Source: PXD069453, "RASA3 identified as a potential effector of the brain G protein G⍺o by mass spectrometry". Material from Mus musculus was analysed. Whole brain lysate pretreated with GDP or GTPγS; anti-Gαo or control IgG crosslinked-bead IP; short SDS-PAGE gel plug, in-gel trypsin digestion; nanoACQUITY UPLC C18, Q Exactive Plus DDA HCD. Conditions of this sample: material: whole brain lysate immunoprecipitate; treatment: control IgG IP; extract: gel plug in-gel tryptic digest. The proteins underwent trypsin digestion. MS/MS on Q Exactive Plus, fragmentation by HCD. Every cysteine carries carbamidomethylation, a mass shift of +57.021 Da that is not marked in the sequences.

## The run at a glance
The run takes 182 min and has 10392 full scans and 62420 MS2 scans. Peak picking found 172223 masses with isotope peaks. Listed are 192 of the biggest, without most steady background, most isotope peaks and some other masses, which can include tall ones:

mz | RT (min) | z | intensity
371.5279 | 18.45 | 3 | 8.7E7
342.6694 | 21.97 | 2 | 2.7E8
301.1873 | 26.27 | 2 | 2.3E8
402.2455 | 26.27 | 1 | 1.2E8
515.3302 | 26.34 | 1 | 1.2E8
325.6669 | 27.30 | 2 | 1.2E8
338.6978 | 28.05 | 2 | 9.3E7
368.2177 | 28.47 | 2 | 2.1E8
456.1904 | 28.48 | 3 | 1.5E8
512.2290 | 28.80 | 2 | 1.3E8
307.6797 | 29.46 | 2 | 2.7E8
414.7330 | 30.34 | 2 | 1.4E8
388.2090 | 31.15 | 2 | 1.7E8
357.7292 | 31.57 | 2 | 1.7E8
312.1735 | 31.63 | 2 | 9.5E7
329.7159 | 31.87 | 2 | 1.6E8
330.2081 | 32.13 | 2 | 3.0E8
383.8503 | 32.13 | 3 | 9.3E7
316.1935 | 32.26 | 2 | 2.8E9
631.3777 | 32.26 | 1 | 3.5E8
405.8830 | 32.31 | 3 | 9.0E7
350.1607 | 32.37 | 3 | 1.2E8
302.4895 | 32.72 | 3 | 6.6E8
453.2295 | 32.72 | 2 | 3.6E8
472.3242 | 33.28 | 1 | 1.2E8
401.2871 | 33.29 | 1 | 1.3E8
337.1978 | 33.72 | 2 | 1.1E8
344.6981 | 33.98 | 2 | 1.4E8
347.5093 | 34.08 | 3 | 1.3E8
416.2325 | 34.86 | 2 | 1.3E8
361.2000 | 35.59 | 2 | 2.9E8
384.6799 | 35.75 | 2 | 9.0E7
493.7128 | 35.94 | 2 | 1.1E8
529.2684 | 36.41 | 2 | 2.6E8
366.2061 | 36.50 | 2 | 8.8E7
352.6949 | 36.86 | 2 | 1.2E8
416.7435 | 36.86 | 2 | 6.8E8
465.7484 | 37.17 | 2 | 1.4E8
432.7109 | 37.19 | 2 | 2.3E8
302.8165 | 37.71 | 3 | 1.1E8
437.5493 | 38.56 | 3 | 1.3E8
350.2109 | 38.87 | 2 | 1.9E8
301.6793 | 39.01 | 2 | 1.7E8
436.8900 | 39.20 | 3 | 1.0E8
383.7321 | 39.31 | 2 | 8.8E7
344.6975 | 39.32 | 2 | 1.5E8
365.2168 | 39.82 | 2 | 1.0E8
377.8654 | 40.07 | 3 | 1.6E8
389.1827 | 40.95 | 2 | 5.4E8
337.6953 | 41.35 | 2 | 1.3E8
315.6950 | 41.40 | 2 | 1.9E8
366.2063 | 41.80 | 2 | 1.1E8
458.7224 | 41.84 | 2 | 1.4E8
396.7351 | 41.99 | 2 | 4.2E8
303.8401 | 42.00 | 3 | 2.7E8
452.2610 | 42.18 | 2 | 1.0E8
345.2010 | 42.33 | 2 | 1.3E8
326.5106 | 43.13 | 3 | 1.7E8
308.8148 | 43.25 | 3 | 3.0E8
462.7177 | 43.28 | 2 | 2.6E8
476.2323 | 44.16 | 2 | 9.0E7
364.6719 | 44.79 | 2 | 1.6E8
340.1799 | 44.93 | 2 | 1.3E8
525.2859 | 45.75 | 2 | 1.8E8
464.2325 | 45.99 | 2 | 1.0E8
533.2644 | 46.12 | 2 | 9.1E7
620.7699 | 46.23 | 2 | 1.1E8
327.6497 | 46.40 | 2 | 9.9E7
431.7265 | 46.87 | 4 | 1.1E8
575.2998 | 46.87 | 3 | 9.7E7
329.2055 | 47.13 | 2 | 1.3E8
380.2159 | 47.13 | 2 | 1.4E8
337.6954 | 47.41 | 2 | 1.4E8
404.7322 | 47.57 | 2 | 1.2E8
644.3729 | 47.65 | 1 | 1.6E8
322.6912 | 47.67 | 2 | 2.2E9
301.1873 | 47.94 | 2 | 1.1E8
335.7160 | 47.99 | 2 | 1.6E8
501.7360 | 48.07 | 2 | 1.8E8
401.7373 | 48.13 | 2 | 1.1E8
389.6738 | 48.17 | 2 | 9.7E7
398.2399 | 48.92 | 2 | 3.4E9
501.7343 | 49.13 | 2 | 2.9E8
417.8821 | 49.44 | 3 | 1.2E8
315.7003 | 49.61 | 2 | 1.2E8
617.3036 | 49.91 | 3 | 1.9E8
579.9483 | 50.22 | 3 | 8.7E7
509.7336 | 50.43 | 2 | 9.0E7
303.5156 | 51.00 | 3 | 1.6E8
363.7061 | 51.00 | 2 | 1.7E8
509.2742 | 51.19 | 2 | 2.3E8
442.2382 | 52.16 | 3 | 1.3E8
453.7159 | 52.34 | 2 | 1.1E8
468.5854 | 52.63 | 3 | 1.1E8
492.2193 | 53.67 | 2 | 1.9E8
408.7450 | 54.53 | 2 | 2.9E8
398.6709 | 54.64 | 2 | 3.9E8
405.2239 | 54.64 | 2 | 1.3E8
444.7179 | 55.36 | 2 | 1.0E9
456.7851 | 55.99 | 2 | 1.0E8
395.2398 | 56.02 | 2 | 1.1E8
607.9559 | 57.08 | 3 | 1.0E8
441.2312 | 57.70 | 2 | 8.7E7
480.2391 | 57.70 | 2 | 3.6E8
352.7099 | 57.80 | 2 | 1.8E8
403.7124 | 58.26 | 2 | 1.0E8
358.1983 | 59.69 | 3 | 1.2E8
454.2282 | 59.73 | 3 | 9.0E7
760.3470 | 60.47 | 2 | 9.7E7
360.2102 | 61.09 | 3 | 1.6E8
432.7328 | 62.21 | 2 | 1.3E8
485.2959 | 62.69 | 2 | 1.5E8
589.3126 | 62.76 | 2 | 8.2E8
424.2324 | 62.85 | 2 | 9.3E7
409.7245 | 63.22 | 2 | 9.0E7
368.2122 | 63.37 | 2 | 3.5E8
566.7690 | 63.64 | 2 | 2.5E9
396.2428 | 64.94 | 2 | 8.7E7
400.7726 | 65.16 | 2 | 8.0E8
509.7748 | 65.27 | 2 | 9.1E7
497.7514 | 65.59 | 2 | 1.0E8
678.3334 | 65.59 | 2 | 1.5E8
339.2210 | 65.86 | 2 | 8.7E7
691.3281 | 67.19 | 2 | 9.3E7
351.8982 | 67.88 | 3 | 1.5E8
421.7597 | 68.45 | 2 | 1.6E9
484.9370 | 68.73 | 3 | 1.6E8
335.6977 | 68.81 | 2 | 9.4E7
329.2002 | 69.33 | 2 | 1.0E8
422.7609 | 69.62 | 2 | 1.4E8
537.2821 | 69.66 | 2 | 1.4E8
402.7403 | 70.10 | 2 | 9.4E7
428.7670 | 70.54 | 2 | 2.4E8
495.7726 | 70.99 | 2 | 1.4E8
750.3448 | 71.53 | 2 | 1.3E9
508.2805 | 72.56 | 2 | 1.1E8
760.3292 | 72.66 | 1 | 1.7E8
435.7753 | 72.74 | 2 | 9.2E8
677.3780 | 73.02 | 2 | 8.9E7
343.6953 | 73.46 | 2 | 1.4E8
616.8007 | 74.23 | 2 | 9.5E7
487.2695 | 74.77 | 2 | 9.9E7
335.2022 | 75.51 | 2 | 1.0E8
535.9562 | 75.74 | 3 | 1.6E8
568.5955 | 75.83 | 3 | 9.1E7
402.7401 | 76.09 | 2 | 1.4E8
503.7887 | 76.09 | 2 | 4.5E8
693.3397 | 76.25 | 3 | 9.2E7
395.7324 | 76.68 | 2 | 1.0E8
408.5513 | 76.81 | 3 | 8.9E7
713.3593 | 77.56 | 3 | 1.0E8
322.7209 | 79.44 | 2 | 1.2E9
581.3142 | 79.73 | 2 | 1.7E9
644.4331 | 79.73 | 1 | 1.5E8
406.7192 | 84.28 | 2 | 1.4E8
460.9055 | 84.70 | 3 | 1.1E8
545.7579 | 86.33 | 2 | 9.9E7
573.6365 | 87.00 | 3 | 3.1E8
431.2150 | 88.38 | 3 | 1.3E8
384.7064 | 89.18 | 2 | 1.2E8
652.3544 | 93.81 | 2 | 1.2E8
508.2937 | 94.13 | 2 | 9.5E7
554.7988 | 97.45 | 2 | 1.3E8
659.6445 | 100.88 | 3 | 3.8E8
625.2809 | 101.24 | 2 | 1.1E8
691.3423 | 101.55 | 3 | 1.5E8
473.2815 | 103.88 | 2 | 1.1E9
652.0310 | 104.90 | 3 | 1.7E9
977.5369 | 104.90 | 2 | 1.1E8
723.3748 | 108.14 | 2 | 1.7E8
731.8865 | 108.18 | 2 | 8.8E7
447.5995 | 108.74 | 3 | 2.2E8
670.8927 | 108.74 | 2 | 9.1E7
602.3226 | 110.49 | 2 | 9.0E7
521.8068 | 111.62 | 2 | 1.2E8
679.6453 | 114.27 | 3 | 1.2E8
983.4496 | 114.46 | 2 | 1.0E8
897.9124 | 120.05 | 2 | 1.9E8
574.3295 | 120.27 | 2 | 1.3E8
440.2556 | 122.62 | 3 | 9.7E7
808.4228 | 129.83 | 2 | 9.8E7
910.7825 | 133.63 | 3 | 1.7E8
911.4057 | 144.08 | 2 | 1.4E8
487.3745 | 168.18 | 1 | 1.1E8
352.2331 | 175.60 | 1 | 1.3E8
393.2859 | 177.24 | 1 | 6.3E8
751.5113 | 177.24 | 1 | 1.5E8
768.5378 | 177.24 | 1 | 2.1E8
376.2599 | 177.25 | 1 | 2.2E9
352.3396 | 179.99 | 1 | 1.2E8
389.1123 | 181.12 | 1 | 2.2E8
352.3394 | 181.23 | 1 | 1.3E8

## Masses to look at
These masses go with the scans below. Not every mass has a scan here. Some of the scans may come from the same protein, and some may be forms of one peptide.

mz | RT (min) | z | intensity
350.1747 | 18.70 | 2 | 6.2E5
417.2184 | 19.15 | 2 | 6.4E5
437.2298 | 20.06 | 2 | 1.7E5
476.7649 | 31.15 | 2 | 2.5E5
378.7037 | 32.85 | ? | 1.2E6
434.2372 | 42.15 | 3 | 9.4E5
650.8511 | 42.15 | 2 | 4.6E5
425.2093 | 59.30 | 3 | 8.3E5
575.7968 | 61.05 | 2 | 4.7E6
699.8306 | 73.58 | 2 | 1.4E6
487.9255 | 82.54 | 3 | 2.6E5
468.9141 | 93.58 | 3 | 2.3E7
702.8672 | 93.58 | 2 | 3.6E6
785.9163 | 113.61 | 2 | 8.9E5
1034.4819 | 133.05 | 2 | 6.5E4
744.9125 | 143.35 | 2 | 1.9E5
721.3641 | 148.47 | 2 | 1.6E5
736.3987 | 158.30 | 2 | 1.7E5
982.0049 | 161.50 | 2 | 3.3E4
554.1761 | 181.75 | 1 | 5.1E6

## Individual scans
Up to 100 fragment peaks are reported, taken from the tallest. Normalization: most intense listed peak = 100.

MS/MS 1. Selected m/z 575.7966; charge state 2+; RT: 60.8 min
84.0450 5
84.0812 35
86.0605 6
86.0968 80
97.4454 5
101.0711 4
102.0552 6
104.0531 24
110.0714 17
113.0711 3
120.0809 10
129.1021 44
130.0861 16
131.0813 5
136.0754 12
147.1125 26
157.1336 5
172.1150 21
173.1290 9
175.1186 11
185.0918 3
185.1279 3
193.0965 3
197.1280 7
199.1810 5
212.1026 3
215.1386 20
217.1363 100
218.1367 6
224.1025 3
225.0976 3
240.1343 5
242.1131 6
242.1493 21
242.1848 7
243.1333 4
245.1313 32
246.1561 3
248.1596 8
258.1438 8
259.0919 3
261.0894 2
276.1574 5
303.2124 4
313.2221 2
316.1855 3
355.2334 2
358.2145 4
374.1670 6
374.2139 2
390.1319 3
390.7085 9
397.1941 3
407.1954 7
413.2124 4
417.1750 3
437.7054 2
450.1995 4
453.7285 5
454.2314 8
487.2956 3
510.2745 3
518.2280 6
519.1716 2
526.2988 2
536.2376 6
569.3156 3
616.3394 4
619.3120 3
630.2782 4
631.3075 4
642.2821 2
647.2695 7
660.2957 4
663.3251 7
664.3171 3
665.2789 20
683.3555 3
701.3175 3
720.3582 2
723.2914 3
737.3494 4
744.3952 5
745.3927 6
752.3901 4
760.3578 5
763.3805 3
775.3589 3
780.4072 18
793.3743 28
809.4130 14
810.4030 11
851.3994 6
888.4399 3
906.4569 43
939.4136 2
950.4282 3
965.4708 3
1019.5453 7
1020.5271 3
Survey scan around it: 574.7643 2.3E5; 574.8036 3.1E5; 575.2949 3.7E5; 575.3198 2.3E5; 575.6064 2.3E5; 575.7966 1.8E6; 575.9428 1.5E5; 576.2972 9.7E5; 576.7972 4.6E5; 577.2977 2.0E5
Ranking:
- MILKEEMEK (99%)
From: Dematin (Dmtn, Q9WV69)
Annotated peaks: {"147.1125": "y1", "276.1574": "y2", "407.1954": "y3", "536.2376": "y4", "665.2789": "y5", "793.3743": "y6", "397.1941": "y6++", "906.4569": "y7", "453.7285": "y7++", "1019.5453": "y8", "510.2745": "y8++", "245.1313": "b2", "358.2145": "b3", "744.3952": "b6", "129.1021": "y1-H2O", "130.0861": "y1-NH3", "258.1438": "y2-H2O", "518.2280": "y4-H2O", "647.2695": "y5-H2O", "775.3589": "y6-H2O", "888.4399": "y7-H2O", "217.1363": "a2", "242.1848": "LK internal", "259.0919": "EE internal", "261.0894": "EM internal", "390.1319": "EEM internal", "519.1716": "EEME internal", "84.0450": "immonium E-H2O", "84.0812": "immonium K-NH3", "86.0968": "immonium L/I", "102.0552": "immonium E", "104.0531": "immonium M"}

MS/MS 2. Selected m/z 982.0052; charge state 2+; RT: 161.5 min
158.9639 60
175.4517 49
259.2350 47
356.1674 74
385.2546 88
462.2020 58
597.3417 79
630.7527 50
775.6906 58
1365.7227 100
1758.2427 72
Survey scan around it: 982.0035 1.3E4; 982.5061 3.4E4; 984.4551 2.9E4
Ranking:
- [Gln->pyro-Glu]-QMIIEPTSPCLLPDPLR (90%)
From: Mitochondrial import inner membrane translocase subunit TIM50 (Timm50, Q9D880)
Annotated peaks: {"385.2546": "y3", "597.3417": "y5", "1365.7227": "y12", "356.1674": "b3"}

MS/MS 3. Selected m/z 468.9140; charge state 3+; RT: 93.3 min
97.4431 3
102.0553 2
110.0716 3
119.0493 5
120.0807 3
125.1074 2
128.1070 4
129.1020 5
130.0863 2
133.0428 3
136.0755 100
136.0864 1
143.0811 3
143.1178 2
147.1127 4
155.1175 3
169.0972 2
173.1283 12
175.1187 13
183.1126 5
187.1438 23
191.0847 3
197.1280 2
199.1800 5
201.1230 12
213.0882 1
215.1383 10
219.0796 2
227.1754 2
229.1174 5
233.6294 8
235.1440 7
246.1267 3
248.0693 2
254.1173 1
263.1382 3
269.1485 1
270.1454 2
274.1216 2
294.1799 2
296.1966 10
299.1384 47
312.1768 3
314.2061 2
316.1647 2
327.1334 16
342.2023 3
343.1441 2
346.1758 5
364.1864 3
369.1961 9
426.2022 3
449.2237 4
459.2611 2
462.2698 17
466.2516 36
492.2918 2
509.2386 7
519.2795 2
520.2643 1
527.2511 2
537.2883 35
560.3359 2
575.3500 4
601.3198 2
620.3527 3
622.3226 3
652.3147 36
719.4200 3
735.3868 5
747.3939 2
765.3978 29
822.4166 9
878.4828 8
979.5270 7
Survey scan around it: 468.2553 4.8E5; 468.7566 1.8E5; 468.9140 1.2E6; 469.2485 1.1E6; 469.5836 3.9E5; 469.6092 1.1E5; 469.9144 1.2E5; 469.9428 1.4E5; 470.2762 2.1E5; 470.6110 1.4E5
Ranking:
- YYVTIIDAPGHR (99%)
From: Elongation factor 1-alpha 1 (Eef1a1, P10126)
Annotated peaks: {"175.1187": "y1", "312.1768": "y2", "369.1961": "y3", "466.2516": "y4", "233.6294": "y4++", "537.2883": "y5", "269.1485": "y5++", "652.3147": "y6", "765.3978": "y7", "878.4828": "y8", "979.5270": "y9", "327.1334": "b2", "426.2022": "b3", "527.2511": "b4", "449.2237": "y4-NH3", "520.2643": "y5-NH3", "747.3939": "y7-H2O", "509.2386": "b4-H2O", "622.3226": "b5-H2O", "299.1384": "a2", "169.0972": "AP internal", "173.1283": "VT-CO internal", "183.1126": "VT-H2O internal", "187.1438": "TI-CO internal", "197.1280": "TI-H2O internal", "199.1800": "II-CO internal", "201.1230": "VT internal", "215.1383": "TI internal", "227.1754": "II internal", "229.1174": "ID internal", "235.1440": "YV-CO internal", "263.1382": "YV internal", "296.1966": "VTI-H2O internal", "314.2061": "VTI internal", "342.2023": "IID internal", "346.1758": "YVT-H2O internal", "364.1864": "YVT internal", "110.0716": "immonium H", "136.0755": "immonium Y"}

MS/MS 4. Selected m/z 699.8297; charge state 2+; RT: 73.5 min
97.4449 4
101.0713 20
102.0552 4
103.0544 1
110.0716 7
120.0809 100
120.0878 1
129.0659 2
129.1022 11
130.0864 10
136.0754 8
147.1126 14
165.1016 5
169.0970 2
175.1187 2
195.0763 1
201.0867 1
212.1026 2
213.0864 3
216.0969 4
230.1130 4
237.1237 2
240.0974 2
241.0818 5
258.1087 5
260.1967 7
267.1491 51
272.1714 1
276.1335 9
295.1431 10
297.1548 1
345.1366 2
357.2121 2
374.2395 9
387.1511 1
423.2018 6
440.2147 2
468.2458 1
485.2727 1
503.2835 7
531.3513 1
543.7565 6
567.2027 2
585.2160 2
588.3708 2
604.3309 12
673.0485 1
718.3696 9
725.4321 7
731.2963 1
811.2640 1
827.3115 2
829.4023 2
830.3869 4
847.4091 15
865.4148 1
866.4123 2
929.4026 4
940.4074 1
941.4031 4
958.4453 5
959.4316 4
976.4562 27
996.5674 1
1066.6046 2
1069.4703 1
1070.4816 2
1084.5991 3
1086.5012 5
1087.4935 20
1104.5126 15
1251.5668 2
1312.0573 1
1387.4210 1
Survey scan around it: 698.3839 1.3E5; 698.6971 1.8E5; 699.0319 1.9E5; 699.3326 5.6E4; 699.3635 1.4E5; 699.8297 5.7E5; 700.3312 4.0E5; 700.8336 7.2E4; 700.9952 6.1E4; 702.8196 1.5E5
Ranking:
- FFQEENTENLK (99%)
From: 26S proteasome non-ATPase regulatory subunit 12 (Psmd12, Q9D8W5)
Annotated peaks: {"147.1126": "y1", "260.1967": "y2", "374.2395": "y3", "503.2835": "y4", "604.3309": "y5", "718.3696": "y6", "847.4091": "y7", "976.4562": "y8", "1104.5126": "y9", "295.1431": "b2", "423.2018": "b3", "129.1022": "y1-H2O", "130.0864": "y1-NH3", "357.2121": "y3-NH3", "485.2727": "y4-H2O", "829.4023": "y7-H2O", "830.3869": "y7-NH3", "958.4453": "y8-H2O", "959.4316": "y8-NH3", "1086.5012": "y9-H2O", "1087.4935": "y9-NH3", "543.7565": "y9-H2O++", "267.1491": "a2", "216.0969": "NT internal", "230.1130": "QE-CO internal", "240.0974": "QE-H2O internal", "258.1087": "QE internal", "276.1335": "FQ internal", "387.1511": "QEE internal", "101.0713": "immonium Q", "102.0552": "immonium E", "120.0809": "immonium F"}

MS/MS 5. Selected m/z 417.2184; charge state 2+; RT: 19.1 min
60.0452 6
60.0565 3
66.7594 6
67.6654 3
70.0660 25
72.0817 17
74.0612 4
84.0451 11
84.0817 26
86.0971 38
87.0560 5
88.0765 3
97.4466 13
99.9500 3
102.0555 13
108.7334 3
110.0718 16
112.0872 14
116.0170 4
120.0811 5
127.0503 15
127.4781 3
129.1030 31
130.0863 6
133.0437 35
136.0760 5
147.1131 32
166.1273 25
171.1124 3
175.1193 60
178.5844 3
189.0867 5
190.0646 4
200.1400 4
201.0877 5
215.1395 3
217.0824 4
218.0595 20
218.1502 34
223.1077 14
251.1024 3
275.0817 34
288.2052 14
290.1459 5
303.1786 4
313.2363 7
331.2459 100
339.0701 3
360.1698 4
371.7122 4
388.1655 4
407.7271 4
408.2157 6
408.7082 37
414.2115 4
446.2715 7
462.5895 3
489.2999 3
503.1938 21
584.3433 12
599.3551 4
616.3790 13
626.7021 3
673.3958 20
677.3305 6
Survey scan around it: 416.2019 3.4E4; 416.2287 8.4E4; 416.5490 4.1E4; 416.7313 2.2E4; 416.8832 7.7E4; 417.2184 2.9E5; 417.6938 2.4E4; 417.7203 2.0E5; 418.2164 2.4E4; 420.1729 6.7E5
Ranking:
- CGGIDK[Dimethyl]R (90%)
From: Elongation factor 1-alpha 1 (Eef1a1, P10126) (or a close relative)
Annotated peaks: {"175.1193": "y1", "331.2459": "y2", "446.2715": "y3", "616.3790": "y5", "673.3958": "y6", "218.0595": "b2", "275.0817": "b3", "388.1655": "b4", "503.1938": "b5", "313.2363": "y2-H2O", "599.3551": "y5-NH3", "133.0437": "a1", "190.0646": "a2", "360.1698": "a4", "408.2157": "parent-H2O++", "408.7082": "parent-NH3++", "171.1124": "GI internal", "86.0971": "immonium L/I", "112.0872": "immonium R-NH3"}

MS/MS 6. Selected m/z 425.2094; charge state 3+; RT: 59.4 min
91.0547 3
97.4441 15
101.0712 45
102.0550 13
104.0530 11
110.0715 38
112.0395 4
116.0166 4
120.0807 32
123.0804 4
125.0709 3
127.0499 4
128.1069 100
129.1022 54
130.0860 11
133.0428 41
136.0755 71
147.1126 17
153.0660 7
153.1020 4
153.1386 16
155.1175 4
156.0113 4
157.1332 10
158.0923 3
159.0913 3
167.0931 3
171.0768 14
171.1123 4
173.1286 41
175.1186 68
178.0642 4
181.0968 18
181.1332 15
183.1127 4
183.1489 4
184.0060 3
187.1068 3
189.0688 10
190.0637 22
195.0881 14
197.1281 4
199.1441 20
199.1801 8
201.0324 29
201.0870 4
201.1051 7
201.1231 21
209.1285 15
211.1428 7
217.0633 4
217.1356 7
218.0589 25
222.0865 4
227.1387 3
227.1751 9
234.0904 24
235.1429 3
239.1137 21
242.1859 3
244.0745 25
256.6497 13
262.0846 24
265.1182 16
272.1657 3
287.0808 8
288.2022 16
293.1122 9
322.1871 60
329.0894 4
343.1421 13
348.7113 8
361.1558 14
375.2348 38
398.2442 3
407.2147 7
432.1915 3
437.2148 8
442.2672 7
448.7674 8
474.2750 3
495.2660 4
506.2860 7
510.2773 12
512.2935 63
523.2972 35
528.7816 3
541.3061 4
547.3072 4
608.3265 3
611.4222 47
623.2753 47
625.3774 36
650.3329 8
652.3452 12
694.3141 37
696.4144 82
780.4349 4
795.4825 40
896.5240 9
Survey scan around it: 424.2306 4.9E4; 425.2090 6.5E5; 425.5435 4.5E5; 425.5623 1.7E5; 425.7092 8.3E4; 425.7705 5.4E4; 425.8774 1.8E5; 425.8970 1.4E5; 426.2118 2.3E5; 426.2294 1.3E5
Ranking:
- GCCTVALHSIR (99%)
From: Syntaphilin (Snph, Q80U23)
Annotated peaks: {"175.1186": "y1", "288.2022": "y2", "375.2348": "y3", "512.2935": "y4", "256.6497": "y4++", "625.3774": "y5", "696.4144": "y6", "348.7113": "y6++", "795.4825": "y7", "398.2442": "y7++", "896.5240": "y8", "448.7674": "y8++", "528.7816": "y9++", "218.0589": "b2", "158.0923": "y1-NH3", "495.2660": "y4-NH3", "190.0637": "a2", "322.1871": "ALH internal", "343.1421": "CTV-H2O internal", "361.1558": "CTV internal", "432.1915": "CTVA internal", "110.0715": "immonium H", "133.0428": "immonium C(cam)"}

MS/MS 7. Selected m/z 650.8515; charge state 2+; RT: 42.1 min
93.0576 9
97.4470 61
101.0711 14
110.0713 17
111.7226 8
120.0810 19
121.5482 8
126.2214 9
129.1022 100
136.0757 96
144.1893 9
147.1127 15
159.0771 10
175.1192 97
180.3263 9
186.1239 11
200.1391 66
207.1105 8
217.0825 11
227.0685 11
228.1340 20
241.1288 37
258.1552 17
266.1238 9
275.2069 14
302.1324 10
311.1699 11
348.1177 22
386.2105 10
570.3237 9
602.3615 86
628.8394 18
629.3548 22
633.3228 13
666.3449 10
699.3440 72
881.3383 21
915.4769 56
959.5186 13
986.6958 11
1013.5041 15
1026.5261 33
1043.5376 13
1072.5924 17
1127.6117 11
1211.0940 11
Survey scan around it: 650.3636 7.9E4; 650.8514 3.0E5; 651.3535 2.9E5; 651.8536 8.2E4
Ranking:
- TRQPTDTNVIR (99%)
From: Tetratricopeptide repeat protein 9A (Ttc9, Q3V038)
Annotated peaks: {"175.1192": "y1", "602.3615": "y5", "915.4769": "y8", "1043.5376": "y9", "258.1552": "b2", "386.2105": "b3", "699.3440": "b6", "1013.5041": "b9", "1026.5261": "y9-NH3", "241.1288": "b2-NH3", "101.0711": "immonium Q"}

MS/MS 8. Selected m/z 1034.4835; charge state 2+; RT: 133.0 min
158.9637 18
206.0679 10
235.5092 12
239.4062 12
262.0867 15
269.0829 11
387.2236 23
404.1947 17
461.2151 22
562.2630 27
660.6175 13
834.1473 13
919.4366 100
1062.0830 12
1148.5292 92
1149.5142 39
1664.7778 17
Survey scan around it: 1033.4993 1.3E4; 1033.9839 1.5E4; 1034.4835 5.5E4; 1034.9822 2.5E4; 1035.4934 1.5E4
Ranking:
- HYRAIYDTPCIQAESDK via the M+1 peak (55%)
- anything else (45%)
From: 26S proteasome non-ATPase regulatory subunit 12 (Psmd12, Q9D8W5), if the peptide is right
Annotated peaks: {"1148.5292": "y10", "919.4366": "b7"}

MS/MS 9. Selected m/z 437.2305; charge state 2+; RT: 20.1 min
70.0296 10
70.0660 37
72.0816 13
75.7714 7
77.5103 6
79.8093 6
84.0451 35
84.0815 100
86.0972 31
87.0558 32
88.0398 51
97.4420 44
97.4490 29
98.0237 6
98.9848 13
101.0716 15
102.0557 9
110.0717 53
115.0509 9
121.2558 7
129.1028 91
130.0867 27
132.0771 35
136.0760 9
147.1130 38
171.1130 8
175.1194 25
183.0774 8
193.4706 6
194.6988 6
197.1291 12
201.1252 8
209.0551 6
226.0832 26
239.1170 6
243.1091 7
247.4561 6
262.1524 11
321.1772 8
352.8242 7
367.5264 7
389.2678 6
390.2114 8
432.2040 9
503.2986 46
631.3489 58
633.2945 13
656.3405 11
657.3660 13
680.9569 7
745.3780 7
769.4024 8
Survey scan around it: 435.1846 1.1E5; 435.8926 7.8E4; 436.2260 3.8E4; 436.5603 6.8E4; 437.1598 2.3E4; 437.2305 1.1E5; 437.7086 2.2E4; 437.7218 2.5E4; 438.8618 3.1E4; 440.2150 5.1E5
Ranking:
- NQQLQSR (99%)
From: SLIT-ROBO Rho GTPase-activating protein 1 (Srgap1, Q91Z69)
Annotated peaks: {"175.1194": "y1", "262.1524": "y2", "390.2114": "y3", "503.2986": "y4", "631.3489": "y5", "243.1091": "b2", "226.0832": "b2-NH3", "87.0558": "a1", "84.0451": "immonium Q-NH3", "86.0972": "immonium L/I", "101.0716": "immonium Q"}

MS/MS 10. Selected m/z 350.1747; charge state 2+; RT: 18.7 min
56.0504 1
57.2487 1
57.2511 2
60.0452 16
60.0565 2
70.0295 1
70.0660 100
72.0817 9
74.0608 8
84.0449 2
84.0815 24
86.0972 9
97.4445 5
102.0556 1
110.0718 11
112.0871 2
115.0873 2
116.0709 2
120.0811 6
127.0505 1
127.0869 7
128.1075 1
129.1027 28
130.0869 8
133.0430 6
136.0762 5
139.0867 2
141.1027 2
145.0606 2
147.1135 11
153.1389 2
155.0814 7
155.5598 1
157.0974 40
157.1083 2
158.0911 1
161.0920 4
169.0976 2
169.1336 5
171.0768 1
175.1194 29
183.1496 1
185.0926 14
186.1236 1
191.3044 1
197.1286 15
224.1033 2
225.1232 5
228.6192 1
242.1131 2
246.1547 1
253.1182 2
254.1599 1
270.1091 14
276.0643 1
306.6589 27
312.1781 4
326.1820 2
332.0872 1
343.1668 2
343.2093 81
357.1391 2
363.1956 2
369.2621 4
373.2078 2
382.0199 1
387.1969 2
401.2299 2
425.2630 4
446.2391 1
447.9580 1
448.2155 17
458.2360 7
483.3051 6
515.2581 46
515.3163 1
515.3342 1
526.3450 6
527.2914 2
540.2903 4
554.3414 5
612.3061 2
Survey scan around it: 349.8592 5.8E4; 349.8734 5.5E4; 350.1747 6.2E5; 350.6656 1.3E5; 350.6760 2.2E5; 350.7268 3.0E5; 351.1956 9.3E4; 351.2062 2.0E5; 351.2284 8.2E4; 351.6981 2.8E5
Ranking:
- SPGDPAR (99%)
From: Tubulin polymerization-promoting protein (Tppp, Q7TQD2)
Annotated peaks: {"175.1194": "y1", "246.1547": "y2", "343.2093": "y3", "458.2360": "y4", "515.2581": "y5", "612.3061": "y6", "306.6589": "y6++", "185.0926": "b2", "242.1131": "b3", "357.1391": "b4", "157.1083": "y1-H2O", "158.0911": "y1-NH3", "326.1820": "y3-NH3", "224.1033": "b3-H2O", "60.0452": "a1", "157.0974": "a2", "127.0869": "PG-CO internal", "141.1027": "PA-CO internal", "155.0814": "PG internal", "169.0976": "PA internal", "270.1091": "PGD internal", "70.0660": "immonium P", "112.0871": "immonium R-NH3"}

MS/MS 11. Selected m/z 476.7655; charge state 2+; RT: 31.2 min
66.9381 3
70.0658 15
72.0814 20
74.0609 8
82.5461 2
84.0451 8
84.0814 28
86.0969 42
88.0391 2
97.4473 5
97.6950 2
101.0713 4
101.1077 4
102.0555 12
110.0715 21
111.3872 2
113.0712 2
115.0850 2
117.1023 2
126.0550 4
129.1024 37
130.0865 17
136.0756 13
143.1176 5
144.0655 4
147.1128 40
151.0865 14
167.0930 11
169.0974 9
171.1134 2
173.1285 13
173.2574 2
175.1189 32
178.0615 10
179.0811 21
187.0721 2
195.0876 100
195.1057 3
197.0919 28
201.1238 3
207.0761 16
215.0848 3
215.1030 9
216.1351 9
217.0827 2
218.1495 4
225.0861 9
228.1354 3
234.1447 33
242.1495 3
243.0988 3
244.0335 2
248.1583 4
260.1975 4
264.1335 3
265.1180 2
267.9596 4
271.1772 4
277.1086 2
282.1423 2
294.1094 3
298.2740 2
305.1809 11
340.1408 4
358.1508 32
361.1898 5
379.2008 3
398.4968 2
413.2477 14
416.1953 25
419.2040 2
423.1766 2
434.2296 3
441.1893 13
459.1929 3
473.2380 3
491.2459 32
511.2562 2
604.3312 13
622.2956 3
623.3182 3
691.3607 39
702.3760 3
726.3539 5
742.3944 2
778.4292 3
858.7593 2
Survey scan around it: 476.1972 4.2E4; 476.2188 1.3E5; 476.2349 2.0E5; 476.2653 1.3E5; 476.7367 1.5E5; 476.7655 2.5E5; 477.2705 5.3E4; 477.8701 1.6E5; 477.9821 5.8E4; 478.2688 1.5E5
Ranking: no reliable match

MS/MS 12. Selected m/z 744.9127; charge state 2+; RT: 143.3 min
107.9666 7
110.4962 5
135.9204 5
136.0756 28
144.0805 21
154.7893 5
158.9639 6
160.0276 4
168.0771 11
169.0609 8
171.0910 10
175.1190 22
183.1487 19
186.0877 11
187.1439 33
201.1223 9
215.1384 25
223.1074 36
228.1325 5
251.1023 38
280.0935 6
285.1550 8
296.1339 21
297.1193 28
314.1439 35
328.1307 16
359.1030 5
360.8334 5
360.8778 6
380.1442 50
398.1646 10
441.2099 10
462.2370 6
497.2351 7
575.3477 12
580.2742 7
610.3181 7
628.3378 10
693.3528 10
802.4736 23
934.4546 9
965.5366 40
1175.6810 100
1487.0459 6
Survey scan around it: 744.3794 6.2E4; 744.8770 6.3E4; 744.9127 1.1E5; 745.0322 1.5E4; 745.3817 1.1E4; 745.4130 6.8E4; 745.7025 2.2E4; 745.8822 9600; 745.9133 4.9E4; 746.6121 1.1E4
Ranking:
- QGQPIYNISSLLR (99%)
From: Syntaphilin (Snph, Q80U23)
Annotated peaks: {"175.1190": "y1", "575.3477": "y5", "802.4736": "y7", "965.5366": "y8", "1175.6810": "y10", "186.0877": "b2", "314.1439": "b3", "168.0771": "b2-H2O", "169.0609": "b2-NH3", "296.1339": "b3-H2O", "297.1193": "b3-NH3", "201.1223": "IS internal", "228.1325": "NI internal", "136.0756": "immonium Y"}

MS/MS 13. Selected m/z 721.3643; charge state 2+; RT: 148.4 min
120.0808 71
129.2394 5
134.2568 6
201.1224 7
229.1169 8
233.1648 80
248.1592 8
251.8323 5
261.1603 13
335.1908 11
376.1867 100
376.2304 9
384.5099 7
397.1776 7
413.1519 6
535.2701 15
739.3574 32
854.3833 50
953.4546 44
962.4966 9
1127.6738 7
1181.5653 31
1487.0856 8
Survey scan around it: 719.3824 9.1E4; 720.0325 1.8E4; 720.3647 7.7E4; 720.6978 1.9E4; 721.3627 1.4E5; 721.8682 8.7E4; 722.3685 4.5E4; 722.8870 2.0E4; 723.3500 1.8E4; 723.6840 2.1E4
Ranking:
- LFDLVDGFAESTK (99%)
From: Neurofibromin (Nf1, Q04690)
Annotated peaks: {"248.1592": "y2", "335.1908": "y3", "535.2701": "y5", "739.3574": "y7", "854.3833": "y8", "953.4546": "y9", "1181.5653": "y11", "261.1603": "b2", "376.1867": "b3", "233.1648": "a2", "201.1224": "DL-CO internal", "229.1169": "DL internal", "120.0808": "immonium F"}

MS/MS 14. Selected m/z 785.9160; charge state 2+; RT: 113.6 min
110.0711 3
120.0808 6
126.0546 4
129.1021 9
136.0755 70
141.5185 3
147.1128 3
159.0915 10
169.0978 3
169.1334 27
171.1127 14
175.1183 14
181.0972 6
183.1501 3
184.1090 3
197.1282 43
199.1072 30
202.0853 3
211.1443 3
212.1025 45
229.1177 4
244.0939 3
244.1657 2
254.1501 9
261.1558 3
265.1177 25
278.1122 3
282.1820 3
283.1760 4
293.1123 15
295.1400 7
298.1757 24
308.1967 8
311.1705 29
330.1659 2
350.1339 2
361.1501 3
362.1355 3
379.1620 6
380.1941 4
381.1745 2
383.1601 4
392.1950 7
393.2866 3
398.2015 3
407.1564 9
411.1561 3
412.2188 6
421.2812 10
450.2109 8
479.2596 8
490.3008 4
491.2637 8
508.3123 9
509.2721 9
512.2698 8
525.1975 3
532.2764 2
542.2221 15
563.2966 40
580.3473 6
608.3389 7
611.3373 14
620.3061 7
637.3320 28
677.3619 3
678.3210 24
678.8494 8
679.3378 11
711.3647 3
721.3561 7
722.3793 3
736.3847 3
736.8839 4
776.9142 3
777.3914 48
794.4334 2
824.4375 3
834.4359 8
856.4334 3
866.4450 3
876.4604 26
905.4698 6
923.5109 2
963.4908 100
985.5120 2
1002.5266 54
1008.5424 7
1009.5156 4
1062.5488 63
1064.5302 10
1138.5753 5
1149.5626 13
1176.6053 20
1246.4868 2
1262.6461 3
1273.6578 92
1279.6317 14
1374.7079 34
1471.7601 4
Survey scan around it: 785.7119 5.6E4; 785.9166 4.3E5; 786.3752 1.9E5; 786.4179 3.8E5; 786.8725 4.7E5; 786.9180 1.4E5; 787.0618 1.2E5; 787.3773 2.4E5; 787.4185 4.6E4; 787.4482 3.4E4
Ranking:
- VPTPNVSIVDLTCR (80%)
- VPTPNVSVIDLTCR (20%)
Two adjacent residues could be the other way round.
From: a variant or close relative of Glyceraldehyde-3-phosphate dehydrogenase (Gapdh, P16858), if the peptide is right
Annotated peaks for the first candidate: {"175.1183": "y1", "876.4604": "y7", "963.4908": "y8", "1176.6053": "y10", "1273.6578": "y11", "637.3320": "y11++", "1374.7079": "y12", "1471.7601": "y13", "736.3847": "y13++", "197.1282": "b2", "298.1757": "b3", "509.2721": "b5", "608.3389": "b6", "678.8494": "y12-H2O++", "679.3378": "y12-NH3++", "491.2637": "b5-H2O", "677.3619": "b7-H2O", "169.1334": "a2", "580.3473": "a6", "776.9142": "parent-H2O++", "171.1127": "PT-CO internal", "181.0972": "PT-H2O internal", "184.1090": "PN-CO internal", "199.1072": "PT internal", "212.1025": "PN internal", "229.1177": "DL internal", "311.1705": "PNV internal", "330.1659": "DLT internal", "398.2015": "PNVS internal", "412.2188": "TPNV internal", "736.8839": "y13++ iso1"}
Probably co-isolated: YEGGYPALTEVMNK (2+, m/z 786.37): y1 147.1128, y2 261.1558, b2 293.1123, b3 350.1339, y3 392.1950, b4 407.1564, y5 620.3061, y6 721.3561, y7 834.4359, y8 905.4698, y9 1002.5266, y12 1279.6317

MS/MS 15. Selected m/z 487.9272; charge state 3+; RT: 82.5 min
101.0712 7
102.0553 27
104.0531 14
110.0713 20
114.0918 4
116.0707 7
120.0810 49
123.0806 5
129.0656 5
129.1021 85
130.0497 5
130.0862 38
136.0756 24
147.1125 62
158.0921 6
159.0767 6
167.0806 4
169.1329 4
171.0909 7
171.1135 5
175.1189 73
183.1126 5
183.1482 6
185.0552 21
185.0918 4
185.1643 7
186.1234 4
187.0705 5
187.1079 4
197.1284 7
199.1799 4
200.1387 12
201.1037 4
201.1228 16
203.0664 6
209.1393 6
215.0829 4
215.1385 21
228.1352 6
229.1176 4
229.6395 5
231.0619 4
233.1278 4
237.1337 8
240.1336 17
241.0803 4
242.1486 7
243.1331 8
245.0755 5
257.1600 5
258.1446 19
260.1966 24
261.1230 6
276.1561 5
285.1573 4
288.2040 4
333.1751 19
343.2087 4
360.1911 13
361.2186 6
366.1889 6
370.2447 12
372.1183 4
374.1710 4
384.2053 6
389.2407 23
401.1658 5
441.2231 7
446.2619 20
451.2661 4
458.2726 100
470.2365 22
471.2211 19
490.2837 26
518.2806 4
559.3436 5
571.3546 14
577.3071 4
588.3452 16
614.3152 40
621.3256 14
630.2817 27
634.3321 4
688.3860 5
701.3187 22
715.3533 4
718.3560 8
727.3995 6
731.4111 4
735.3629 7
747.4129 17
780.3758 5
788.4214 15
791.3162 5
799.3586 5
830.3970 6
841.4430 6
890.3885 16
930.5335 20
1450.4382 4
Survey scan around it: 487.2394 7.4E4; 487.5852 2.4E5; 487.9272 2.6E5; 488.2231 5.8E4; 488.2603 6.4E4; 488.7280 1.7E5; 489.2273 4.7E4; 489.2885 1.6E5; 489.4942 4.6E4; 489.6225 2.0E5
Ranking:
- KQIEDLNMTLEK (99%)
From: Cytospin-A (Specc1l, Q2KN98)
Annotated peaks: {"147.1125": "y1", "276.1561": "y2", "389.2407": "y3", "490.2837": "y4", "621.3256": "y5", "735.3629": "y6", "257.1600": "b2", "370.2447": "b3", "614.3152": "b5", "727.3995": "b6", "841.4430": "b7", "129.1021": "y1-H2O", "130.0862": "y1-NH3", "258.1446": "y2-H2O", "237.1337": "y4-NH3++", "718.3560": "y6-NH3", "240.1336": "b2-NH3", "120.0810": "b2-H2O++", "101.0712": "immonium Q", "102.0553": "immonium E", "104.0531": "immonium M"}

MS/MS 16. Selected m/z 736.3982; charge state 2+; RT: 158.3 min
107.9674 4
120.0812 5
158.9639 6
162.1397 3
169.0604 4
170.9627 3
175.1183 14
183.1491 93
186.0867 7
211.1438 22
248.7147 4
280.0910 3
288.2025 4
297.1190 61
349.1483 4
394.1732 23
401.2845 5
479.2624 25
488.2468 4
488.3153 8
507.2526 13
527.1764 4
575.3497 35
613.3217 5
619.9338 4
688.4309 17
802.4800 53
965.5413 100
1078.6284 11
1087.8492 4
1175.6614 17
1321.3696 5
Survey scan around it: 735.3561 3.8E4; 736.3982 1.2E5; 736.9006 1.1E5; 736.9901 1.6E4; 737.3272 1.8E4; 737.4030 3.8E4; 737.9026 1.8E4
Relative to scan 12, this peptide measures about 17.03 Da lighter. Shared peaks include scan 12's y1, y5, y7, y8 and y10. Shifted by that mass: scan 12's b2 to 169.0604, b3 to 297.1190.
Ranking:
- [Gln->pyro-Glu]-QGQPIYNISSLLR (99%)
From: Syntaphilin (Snph, Q80U23)
Annotated peaks: {"175.1183": "y1", "288.2025": "y2", "401.2845": "y3", "488.3153": "y4", "575.3497": "y5", "688.4309": "y6", "802.4800": "y7", "965.5413": "y8", "1078.6284": "y9", "1175.6614": "y10", "169.0604": "b2", "297.1190": "b3", "394.1732": "b4", "507.2526": "b5", "280.0910": "b3-NH3", "479.2624": "a5", "183.1491": "PI-CO internal", "186.0867": "GQ internal", "211.1438": "PI internal", "488.2468": "PIYN internal"}

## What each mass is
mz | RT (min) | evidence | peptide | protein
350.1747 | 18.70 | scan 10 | SPGDPAR | Tppp
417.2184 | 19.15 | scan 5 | CGGIDK[Dimethyl]R | Eef1a1 (or a close relative)
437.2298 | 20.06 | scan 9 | NQQLQSR | Srgap1
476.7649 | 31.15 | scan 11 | unknown | -
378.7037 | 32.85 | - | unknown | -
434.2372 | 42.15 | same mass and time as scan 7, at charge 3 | TRQPTDTNVIR | Ttc9
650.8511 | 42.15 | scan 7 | TRQPTDTNVIR | Ttc9
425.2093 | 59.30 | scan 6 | GCCTVALHSIR | Snph
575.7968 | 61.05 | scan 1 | MILKEEMEK | Dmtn
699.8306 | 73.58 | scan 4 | FFQEENTENLK | Psmd12
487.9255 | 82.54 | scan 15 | KQIEDLNMTLEK | Specc1l
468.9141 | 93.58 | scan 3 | YYVTIIDAPGHR | Eef1a1
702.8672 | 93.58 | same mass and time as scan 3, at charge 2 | YYVTIIDAPGHR | Eef1a1
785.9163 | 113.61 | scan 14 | VPTPNVSIVDLTCR (uncertain) | a variant or close relative of Gapdh, if the peptide is right
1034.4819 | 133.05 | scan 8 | HYRAIYDTPCIQAESDK via the M+1 peak (uncertain) | Psmd12, if the peptide is right
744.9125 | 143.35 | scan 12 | QGQPIYNISSLLR | Snph
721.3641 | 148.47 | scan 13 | LFDLVDGFAESTK | Nf1
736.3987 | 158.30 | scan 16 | [Gln->pyro-Glu]-QGQPIYNISSLLR | Snph
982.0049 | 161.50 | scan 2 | [Gln->pyro-Glu]-QMIIEPTSPCLLPDPLR | Timm50
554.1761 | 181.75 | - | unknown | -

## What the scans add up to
- Scans 3 and 5: 2 peptides of Elongation factor 1-alpha 1 (Eef1a1, P10126). These scans cover residues 31-37 and 85-96 of its 462 residues. 1 of the peptides could also come from a close relative.
- Scans 6, 12 and 16: 2 peptides of Syntaphilin (Snph, Q80U23). These scans cover residues 452-475 of its 495 residues.